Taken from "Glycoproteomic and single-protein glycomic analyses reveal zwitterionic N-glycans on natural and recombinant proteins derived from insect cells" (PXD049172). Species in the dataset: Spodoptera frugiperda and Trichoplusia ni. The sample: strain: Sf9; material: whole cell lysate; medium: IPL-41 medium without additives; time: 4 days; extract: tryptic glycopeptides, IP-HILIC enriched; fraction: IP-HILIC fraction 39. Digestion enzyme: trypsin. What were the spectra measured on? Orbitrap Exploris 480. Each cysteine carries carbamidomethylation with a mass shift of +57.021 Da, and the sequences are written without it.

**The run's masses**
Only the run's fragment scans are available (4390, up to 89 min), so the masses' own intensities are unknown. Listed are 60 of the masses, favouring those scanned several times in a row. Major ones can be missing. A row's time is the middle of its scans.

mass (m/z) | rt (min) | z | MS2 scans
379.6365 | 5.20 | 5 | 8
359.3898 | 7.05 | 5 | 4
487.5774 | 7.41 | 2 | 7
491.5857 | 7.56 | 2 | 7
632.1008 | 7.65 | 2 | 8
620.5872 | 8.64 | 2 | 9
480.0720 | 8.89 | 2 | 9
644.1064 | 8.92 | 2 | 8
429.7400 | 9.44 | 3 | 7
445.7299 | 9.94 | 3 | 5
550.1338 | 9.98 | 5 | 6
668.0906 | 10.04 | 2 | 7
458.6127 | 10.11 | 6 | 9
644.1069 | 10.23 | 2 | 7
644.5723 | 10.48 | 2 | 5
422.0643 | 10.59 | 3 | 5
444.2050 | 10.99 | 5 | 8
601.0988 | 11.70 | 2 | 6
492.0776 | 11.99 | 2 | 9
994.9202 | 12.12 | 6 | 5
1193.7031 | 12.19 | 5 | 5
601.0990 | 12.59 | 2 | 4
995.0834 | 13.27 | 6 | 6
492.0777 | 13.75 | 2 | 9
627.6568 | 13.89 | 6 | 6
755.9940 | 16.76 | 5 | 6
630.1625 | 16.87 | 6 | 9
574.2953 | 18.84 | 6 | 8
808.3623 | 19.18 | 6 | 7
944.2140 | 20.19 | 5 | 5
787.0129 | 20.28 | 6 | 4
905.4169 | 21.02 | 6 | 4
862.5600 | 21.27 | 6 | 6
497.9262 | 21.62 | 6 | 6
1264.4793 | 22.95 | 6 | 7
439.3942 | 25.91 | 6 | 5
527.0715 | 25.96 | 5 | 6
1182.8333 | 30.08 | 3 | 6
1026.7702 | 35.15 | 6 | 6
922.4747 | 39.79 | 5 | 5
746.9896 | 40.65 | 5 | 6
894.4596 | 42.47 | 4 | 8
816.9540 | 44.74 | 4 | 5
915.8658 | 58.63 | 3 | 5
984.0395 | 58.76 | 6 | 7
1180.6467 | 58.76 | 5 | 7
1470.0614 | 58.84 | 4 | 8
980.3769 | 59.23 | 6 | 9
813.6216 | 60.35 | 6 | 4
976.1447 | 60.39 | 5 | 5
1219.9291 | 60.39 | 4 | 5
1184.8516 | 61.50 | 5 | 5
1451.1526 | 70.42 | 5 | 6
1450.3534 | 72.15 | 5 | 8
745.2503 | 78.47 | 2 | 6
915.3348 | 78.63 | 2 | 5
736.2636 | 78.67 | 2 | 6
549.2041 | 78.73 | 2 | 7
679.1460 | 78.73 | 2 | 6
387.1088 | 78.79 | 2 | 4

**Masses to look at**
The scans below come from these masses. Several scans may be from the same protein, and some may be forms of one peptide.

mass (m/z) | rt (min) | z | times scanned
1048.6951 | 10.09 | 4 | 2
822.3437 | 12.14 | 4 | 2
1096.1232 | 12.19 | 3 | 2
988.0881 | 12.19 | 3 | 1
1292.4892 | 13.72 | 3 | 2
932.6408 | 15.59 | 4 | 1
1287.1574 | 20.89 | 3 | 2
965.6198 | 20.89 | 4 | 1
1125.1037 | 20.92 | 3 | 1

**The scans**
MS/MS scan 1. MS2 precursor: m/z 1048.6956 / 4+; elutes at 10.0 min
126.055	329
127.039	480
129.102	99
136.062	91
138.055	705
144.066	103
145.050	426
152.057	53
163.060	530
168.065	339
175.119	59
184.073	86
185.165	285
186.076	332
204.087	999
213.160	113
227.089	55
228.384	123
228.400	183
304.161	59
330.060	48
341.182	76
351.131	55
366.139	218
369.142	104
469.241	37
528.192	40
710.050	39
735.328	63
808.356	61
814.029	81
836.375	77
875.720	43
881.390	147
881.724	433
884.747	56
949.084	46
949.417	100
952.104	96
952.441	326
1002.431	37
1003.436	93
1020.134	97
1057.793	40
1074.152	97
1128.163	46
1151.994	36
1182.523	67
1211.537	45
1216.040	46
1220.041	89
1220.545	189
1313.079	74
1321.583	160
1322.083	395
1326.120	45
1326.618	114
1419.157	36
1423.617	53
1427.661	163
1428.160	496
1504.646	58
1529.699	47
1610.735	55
Fragment assignments: 175.12 is y1, 304.16 is y2, 735.33 is y6, 836.38 is y7, 1220.04 is y21 2+, 213.16 is b2, 1211.54 is y21-NH3 2+, 185.17 is a2, 138.06 is oxonium HexNAc fragment, 144.07 is oxonium HexNAc fragment, 168.07 is oxonium HexNAc-2H2O, 186.08 is oxonium HexNAc-H2O, 204.09 is oxonium HexNAc, 366.14 is oxonium HexHexNAc, 528.19 is oxonium Hex2HexNAc, 952.10 is Y1 3+, 1326.12 is Y0 2+, 1427.66 is Y1 2+, 341.18 is internal PDK, 469.24 is internal PDKQ, 1220.55 is y21 2+ isotope, 1326.62 is Y0 2+ isotope, 1428.16 is Y1 2+ isotope
Proposed sequence: LVPDKQTTSEDEKTN(HexNAc2Hex7)ETSQSEER 90%

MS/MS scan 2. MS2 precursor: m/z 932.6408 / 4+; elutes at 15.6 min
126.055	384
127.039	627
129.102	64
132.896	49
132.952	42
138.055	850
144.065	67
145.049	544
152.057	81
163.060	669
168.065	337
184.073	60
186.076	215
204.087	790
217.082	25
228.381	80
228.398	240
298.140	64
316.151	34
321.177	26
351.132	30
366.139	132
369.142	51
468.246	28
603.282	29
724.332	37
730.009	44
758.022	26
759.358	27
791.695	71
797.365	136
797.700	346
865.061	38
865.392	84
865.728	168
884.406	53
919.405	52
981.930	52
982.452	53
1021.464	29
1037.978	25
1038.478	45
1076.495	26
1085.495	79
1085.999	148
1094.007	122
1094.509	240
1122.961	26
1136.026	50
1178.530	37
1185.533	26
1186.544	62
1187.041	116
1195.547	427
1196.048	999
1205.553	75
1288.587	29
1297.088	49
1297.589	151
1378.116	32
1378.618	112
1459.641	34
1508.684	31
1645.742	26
Fragment assignments: 321.18 is y3, 468.25 is y4, 884.41 is y8, 1021.46 is y9, 1205.55 is y11, 603.28 is y11 2+, 217.08 is b2, 316.15 is b3, 982.45 is b9, 129.10 is y1-H2O, 298.14 is b3-H2O, 138.06 is oxonium HexNAc fragment, 144.07 is oxonium HexNAc fragment, 168.07 is oxonium HexNAc-2H2O, 186.08 is oxonium HexNAc-H2O, 204.09 is oxonium HexNAc, 366.14 is oxonium HexHexNAc, 865.06 is Y2 3+, 1094.01 is Y0 2+, 1195.55 is Y1 2+, 1297.09 is Y2 2+, 1378.12 is Y3 2+, 865.39 is Y2 3+ isotope, 865.73 is Y2 3+ 2nd isotope, 1094.51 is Y0 2+ isotope, 1196.05 is Y1 2+ isotope
Proposed sequence: DTVLNHSSQPSHSNTNFSSK with an N-glycan of composition HexNAc2Hex7 (+1540.529 Da) (unlocalised) 90%

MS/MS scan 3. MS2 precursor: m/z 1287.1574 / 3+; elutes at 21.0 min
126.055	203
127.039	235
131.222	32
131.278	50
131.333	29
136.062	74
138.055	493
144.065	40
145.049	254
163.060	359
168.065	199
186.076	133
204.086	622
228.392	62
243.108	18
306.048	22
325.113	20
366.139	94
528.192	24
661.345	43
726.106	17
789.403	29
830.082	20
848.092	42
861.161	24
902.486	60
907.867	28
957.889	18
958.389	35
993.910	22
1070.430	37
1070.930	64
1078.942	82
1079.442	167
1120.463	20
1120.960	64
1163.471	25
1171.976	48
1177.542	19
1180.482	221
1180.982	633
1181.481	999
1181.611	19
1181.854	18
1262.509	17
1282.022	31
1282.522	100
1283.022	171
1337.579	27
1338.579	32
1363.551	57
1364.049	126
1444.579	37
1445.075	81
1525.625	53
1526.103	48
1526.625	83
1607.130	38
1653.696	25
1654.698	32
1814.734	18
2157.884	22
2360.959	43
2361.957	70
Fragment assignments: 661.35 is y5, 789.40 is y6, 902.49 is y7, 1177.54 is y9, 1337.58 is y10, 1525.63 is y12, 1653.70 is y14, 957.89 is y16 2+, 243.11 is b3, 138.06 is oxonium HexNAc fragment, 144.07 is oxonium HexNAc fragment, 168.07 is oxonium HexNAc-2H2O, 186.08 is oxonium HexNAc-H2O, 204.09 is oxonium HexNAc, 366.14 is oxonium HexHexNAc, 528.19 is oxonium Hex2HexNAc, 1078.94 is Y0 2+, 1180.48 is Y1 2+, 1282.02 is Y2 2+, 958.39 is y16 2+ isotope, 1079.44 is Y0 2+ isotope, 1338.58 is y10 isotope, 1526.63 is y12 isotope, 1654.70 is y14 isotope
Proposed sequence: GN(HexNAc2Hex8)ATCGAGMCCDLQTCRPK 90%

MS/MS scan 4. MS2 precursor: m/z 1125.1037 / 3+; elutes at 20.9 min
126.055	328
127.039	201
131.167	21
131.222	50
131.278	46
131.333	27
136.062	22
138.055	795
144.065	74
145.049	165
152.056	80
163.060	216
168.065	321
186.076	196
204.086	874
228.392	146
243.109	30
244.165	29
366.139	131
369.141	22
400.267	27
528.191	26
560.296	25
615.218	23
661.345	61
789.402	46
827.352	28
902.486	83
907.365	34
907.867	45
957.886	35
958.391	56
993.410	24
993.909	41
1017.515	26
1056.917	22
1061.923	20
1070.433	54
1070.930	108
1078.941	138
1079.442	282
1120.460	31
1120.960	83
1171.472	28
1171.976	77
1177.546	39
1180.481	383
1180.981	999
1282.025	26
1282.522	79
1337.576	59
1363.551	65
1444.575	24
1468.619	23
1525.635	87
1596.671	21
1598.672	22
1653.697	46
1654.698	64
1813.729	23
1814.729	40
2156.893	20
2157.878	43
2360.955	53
Fragment assignments: 244.17 is y2, 400.27 is y3, 560.30 is y4, 661.35 is y5, 789.40 is y6, 902.49 is y7, 1017.52 is y8, 1177.55 is y9, 1337.58 is y10, 1468.62 is y11, 1525.64 is y12, 1596.67 is y13, 1653.70 is y14, 827.35 is y14 2+, 1813.73 is y15, 907.37 is y15 2+, 957.89 is y16 2+, 993.41 is y17 2+, 243.11 is b3, 615.22 is b7-NH3, 138.06 is oxonium HexNAc fragment, 144.07 is oxonium HexNAc fragment, 168.07 is oxonium HexNAc-2H2O, 186.08 is oxonium HexNAc-H2O, 204.09 is oxonium HexNAc, 366.14 is oxonium HexHexNAc, 528.19 is oxonium Hex2HexNAc, 1078.94 is Y0 2+, 1180.48 is Y1 2+, 1282.03 is Y2 2+, 2156.89 is Y0, 907.87 is y15 2+ isotope, 958.39 is y16 2+ isotope, 993.91 is y17 2+ isotope, 1079.44 is Y0 2+ isotope, 1180.98 is Y1 2+ isotope, 1654.70 is y14 isotope, 1814.73 is y15 isotope, 2157.88 is Y0 isotope
Proposed sequence: GN(HexNAc2Hex5)ATCGAGMCCDLQTCRPK 90%

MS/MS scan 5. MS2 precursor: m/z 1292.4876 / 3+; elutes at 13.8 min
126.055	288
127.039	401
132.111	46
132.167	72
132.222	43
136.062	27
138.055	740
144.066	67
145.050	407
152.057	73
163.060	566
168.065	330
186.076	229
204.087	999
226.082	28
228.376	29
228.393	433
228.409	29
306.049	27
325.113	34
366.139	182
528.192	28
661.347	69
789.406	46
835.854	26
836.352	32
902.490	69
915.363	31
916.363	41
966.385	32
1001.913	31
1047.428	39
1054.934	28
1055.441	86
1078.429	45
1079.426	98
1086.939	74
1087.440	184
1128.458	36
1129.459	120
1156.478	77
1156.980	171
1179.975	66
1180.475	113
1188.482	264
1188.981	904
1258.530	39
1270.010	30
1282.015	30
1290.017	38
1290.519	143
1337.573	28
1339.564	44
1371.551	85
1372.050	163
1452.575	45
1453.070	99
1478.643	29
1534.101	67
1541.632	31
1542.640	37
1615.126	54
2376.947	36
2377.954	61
Fragment assignments: 661.35 is y5, 789.41 is y6, 902.49 is y7, 1337.57 is y10, 1541.63 is y12, 915.36 is y15 2+, 226.08 is b3-NH3, 138.06 is oxonium HexNAc fragment, 144.07 is oxonium HexNAc fragment, 168.07 is oxonium HexNAc-2H2O, 186.08 is oxonium HexNAc-H2O, 204.09 is oxonium HexNAc, 366.14 is oxonium HexHexNAc, 528.19 is oxonium Hex2HexNAc, 1086.94 is Y0 2+, 1188.48 is Y1 2+, 1290.02 is Y2 2+, 1087.44 is Y0 2+ isotope, 1542.64 is y12 isotope
Proposed sequence: GN(HexNAc2Hex8)ATCGAGM(ox)CCDLQTCRPK 90%

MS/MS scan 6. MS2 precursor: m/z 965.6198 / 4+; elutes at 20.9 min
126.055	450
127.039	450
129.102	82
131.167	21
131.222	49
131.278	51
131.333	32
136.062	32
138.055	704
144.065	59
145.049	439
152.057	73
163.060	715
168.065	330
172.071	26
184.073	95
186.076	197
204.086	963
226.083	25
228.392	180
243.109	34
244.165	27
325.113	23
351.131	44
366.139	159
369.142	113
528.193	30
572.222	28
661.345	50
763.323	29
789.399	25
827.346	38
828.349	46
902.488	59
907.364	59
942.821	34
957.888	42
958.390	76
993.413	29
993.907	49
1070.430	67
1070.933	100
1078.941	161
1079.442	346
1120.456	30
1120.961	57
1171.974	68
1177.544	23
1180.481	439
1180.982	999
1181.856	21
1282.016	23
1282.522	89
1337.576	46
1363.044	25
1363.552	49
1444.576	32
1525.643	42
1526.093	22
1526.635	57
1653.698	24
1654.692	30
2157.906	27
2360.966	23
Fragment assignments: 244.17 is y2, 661.35 is y5, 789.40 is y6, 902.49 is y7, 1177.54 is y9, 1337.58 is y10, 1525.64 is y12, 763.32 is y12 2+, 1653.70 is y14, 827.35 is y14 2+, 907.36 is y15 2+, 957.89 is y16 2+, 993.41 is y17 2+, 172.07 is b2, 243.11 is b3, 129.10 is y1-H2O, 226.08 is b3-NH3, 138.06 is oxonium HexNAc fragment, 144.07 is oxonium HexNAc fragment, 168.07 is oxonium HexNAc-2H2O, 186.08 is oxonium HexNAc-H2O, 204.09 is oxonium HexNAc, 366.14 is oxonium HexHexNAc, 528.19 is oxonium Hex2HexNAc, 1078.94 is Y0 2+, 1180.48 is Y1 2+, 1282.02 is Y2 2+, 1363.04 is Y3 2+, 958.39 is y16 2+ isotope, 993.91 is y17 2+ isotope, 1079.44 is Y0 2+ isotope, 1180.98 is Y1 2+ isotope, 1363.55 is Y3 2+ isotope, 1526.64 is y12 isotope, 1654.69 is y14 isotope
Proposed sequence: GN(HexNAc2Hex8)ATCGAGMCCDLQTCRPK 90%

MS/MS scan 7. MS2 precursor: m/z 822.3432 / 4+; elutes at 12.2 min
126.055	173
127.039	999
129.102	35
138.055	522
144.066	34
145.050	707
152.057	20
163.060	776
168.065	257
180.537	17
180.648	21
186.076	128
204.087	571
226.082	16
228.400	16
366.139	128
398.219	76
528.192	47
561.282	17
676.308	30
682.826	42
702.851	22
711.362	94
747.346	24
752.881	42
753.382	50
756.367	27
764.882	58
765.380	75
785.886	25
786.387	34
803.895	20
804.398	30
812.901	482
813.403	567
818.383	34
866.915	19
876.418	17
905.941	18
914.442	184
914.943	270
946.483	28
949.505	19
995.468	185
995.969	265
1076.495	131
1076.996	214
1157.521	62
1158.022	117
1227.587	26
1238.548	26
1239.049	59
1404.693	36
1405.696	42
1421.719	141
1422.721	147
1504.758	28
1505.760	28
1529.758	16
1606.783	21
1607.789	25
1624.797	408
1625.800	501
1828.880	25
Fragment assignments: 398.22 is b3, 561.28 is b4, 676.31 is b5, 747.35 is b6, 818.38 is b7, 946.48 is b8, 129.10 is y1-H2O, 138.06 is oxonium HexNAc fragment, 144.07 is oxonium HexNAc fragment, 168.07 is oxonium HexNAc-2H2O, 186.08 is oxonium HexNAc-H2O, 204.09 is oxonium HexNAc, 366.14 is oxonium HexHexNAc, 528.19 is oxonium Hex2HexNAc, 711.36 is Y0 2+, 812.90 is Y1 2+, 914.44 is Y2 2+, 995.47 is Y3 2+, 1076.50 is Y4 2+, 1157.52 is Y5 2+, 1421.72 is Y0, 1624.80 is Y1, 813.40 is Y1 2+ isotope, 914.94 is Y2 2+ isotope, 995.97 is Y3 2+ isotope, 1077.00 is Y4 2+ isotope, 1158.02 is Y5 2+ isotope, 1422.72 is Y0 isotope, 1625.80 is Y1 isotope
Proposed sequence: LFHYDAAKN(HexNAc2Hex9)QSK 90%

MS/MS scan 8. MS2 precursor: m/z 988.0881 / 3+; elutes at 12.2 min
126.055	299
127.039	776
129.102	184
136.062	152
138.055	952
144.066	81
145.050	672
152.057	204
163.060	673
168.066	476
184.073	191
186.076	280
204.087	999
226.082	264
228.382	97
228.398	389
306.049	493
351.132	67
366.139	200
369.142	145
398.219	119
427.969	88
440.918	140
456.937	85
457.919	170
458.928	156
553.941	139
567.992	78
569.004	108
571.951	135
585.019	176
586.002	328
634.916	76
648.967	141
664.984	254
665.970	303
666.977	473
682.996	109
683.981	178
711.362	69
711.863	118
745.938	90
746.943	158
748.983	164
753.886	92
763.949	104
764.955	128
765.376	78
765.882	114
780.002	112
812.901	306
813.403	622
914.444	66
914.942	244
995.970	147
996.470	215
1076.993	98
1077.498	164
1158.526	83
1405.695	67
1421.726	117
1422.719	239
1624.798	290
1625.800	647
Fragment assignments: no ion series assigned
Proposed sequence: not identified

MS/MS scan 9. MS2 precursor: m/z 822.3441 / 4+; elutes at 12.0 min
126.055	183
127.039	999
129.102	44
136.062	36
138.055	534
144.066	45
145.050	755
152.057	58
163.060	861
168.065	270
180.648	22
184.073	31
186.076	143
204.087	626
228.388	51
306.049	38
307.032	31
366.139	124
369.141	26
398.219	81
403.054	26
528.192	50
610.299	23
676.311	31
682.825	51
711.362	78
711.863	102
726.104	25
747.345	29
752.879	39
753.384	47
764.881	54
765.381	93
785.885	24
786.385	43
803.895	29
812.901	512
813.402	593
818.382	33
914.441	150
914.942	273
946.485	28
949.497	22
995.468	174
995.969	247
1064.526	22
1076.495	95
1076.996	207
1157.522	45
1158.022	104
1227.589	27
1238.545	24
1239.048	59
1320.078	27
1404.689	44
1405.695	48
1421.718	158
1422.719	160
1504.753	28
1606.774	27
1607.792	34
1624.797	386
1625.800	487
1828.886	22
Fragment assignments: 398.22 is b3, 676.31 is b5, 747.35 is b6, 818.38 is b7, 946.49 is b8, 129.10 is y1-H2O, 138.06 is oxonium HexNAc fragment, 144.07 is oxonium HexNAc fragment, 168.07 is oxonium HexNAc-2H2O, 186.08 is oxonium HexNAc-H2O, 204.09 is oxonium HexNAc, 366.14 is oxonium HexHexNAc, 528.19 is oxonium Hex2HexNAc, 711.36 is Y0 2+, 812.90 is Y1 2+, 914.44 is Y2 2+, 995.47 is Y3 2+, 1076.50 is Y4 2+, 1157.52 is Y5 2+, 1421.72 is Y0, 1624.80 is Y1, 711.86 is Y0 2+ isotope, 813.40 is Y1 2+ isotope, 914.94 is Y2 2+ isotope, 995.97 is Y3 2+ isotope, 1077.00 is Y4 2+ isotope, 1158.02 is Y5 2+ isotope, 1422.72 is Y0 isotope, 1625.80 is Y1 isotope
Proposed sequence: LFHYDAAKN(HexNAc2Hex9)QSK 90%

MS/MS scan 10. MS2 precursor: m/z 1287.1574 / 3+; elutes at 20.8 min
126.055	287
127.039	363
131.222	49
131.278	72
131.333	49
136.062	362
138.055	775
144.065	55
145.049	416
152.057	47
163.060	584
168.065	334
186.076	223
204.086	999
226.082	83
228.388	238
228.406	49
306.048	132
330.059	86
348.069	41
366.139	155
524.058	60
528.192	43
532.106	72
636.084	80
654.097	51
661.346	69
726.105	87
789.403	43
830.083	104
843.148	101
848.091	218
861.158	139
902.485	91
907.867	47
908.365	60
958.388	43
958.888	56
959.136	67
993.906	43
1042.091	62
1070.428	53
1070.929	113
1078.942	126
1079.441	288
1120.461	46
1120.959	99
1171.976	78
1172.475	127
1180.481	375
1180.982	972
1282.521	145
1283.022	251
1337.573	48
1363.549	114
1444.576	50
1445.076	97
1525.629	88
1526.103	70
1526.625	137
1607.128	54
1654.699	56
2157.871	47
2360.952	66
Fragment assignments: 661.35 is y5, 789.40 is y6, 902.49 is y7, 1337.57 is y10, 1525.63 is y12, 226.08 is b3-NH3, 138.06 is oxonium HexNAc fragment, 144.07 is oxonium HexNAc fragment, 168.07 is oxonium HexNAc-2H2O, 186.08 is oxonium HexNAc-H2O, 204.09 is oxonium HexNAc, 366.14 is oxonium HexHexNAc, 528.19 is oxonium Hex2HexNAc, 1078.94 is Y0 2+, 1180.48 is Y1 2+, 1079.44 is Y0 2+ isotope, 1180.98 is Y1 2+ isotope, 1526.63 is y12 isotope
Proposed sequence: GN(HexNAc2Hex8)ATCGAGMCCDLQTCRPK 90%

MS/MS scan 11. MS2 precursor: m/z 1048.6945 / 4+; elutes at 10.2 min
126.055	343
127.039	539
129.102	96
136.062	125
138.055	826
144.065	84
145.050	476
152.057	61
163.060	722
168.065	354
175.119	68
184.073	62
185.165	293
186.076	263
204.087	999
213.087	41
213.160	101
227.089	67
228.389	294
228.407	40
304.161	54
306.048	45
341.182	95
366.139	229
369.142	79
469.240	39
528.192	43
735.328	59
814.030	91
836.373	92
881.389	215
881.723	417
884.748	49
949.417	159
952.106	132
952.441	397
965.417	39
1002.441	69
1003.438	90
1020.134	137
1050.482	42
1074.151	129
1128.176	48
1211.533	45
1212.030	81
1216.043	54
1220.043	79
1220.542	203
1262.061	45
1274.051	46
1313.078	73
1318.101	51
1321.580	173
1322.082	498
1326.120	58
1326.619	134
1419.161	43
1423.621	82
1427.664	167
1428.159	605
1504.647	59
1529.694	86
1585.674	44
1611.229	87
Fragment assignments: 175.12 is y1, 304.16 is y2, 735.33 is y6, 836.37 is y7, 965.42 is y8, 1220.04 is y21 2+, 213.16 is b2, 1211.53 is y21-NH3 2+, 185.17 is a2, 138.06 is oxonium HexNAc fragment, 144.07 is oxonium HexNAc fragment, 168.07 is oxonium HexNAc-2H2O, 186.08 is oxonium HexNAc-H2O, 204.09 is oxonium HexNAc, 366.14 is oxonium HexHexNAc, 528.19 is oxonium Hex2HexNAc, 952.11 is Y1 3+, 1326.12 is Y0 2+, 1427.66 is Y1 2+, 341.18 is internal PDK, 469.24 is internal PDKQ, 952.44 is Y1 3+ isotope, 1212.03 is y21-NH3 2+ isotope, 1220.54 is y21 2+ isotope, 1326.62 is Y0 2+ isotope
Proposed sequence: LVPDKQTTSEDEKTN(HexNAc2Hex7)ETSQSEER 90%

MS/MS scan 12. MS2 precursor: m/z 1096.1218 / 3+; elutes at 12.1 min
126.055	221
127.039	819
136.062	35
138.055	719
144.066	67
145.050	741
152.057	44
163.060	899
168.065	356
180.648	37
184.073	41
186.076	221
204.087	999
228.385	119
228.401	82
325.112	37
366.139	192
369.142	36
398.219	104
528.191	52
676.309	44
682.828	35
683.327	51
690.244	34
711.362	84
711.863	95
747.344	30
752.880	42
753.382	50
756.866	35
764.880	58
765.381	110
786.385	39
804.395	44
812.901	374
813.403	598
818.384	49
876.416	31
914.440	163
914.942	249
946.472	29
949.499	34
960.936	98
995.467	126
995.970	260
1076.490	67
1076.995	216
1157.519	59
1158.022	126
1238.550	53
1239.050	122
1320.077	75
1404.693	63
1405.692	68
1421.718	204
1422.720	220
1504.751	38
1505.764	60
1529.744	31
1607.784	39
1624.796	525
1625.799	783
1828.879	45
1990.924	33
Fragment assignments: 398.22 is b3, 676.31 is b5, 747.34 is b6, 818.38 is b7, 946.47 is b8, 138.06 is oxonium HexNAc fragment, 144.07 is oxonium HexNAc fragment, 168.07 is oxonium HexNAc-2H2O, 186.08 is oxonium HexNAc-H2O, 204.09 is oxonium HexNAc, 366.14 is oxonium HexHexNAc, 528.19 is oxonium Hex2HexNAc, 711.36 is Y0 2+, 812.90 is Y1 2+, 914.44 is Y2 2+, 995.47 is Y3 2+, 1076.49 is Y4 2+, 1157.52 is Y5 2+, 1421.72 is Y0, 1624.80 is Y1, 711.86 is Y0 2+ isotope, 813.40 is Y1 2+ isotope, 914.94 is Y2 2+ isotope, 995.97 is Y3 2+ isotope, 1158.02 is Y5 2+ isotope, 1422.72 is Y0 isotope, 1625.80 is Y1 isotope
Proposed sequence: LFHYDAAKN(HexNAc2Hex9)QSK 90%

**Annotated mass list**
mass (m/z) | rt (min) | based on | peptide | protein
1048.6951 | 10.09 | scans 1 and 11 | LVPDKQTTSEDEKTN(HexNAc2Hex7)ETSQSEER | SUN domain-containing ossification factor isoform X1 (A0A9R0D9U1)
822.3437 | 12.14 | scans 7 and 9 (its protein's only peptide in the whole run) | LFHYDAAKN(HexNAc2Hex9)QSK | SFRICE_000186 (A0A2H1W1R2) (rests on one peptide)
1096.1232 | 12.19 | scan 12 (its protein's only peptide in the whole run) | LFHYDAAKN(HexNAc2Hex9)QSK | SFRICE_000186 (A0A2H1W1R2) (rests on one peptide)
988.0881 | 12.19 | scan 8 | unknown | -
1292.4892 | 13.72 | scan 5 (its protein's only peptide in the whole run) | GN(HexNAc2Hex8)ATCGAGM(ox)CCDLQTCRPK | Disintegrin and metalloproteinase domain-containing protein 12 isoform X1 (A0A9R0EXR1) (rests on one peptide)
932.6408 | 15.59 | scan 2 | DTVLNHSSQPSHSNTNFSSK and an N-glycan of composition HexNAc2Hex7 (+1540.529 Da), position not fixed by the fragments | SUN domain-containing ossification factor isoform X1 (A0A9R0D9U1)
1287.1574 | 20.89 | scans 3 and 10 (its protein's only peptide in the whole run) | GN(HexNAc2Hex8)ATCGAGMCCDLQTCRPK | Disintegrin and metalloproteinase domain-containing protein 12 isoform X1 (A0A9R0EXR1) (rests on one peptide)
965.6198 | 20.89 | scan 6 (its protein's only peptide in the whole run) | GN(HexNAc2Hex8)ATCGAGMCCDLQTCRPK | Disintegrin and metalloproteinase domain-containing protein 12 isoform X1 (A0A9R0EXR1) (rests on one peptide)
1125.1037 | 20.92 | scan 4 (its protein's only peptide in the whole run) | GN(HexNAc2Hex5)ATCGAGMCCDLQTCRPK | Disintegrin and metalloproteinase domain-containing protein 12 isoform X1 (A0A9R0EXR1) (rests on one peptide)

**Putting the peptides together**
- Scans 1, 2 and 11: 2 peptides of SUN domain-containing ossification factor isoform X1 (LOC118273039, A0A9R0D9U1). These scans cover residues 250-269 and 631-653 of its 1140 residues.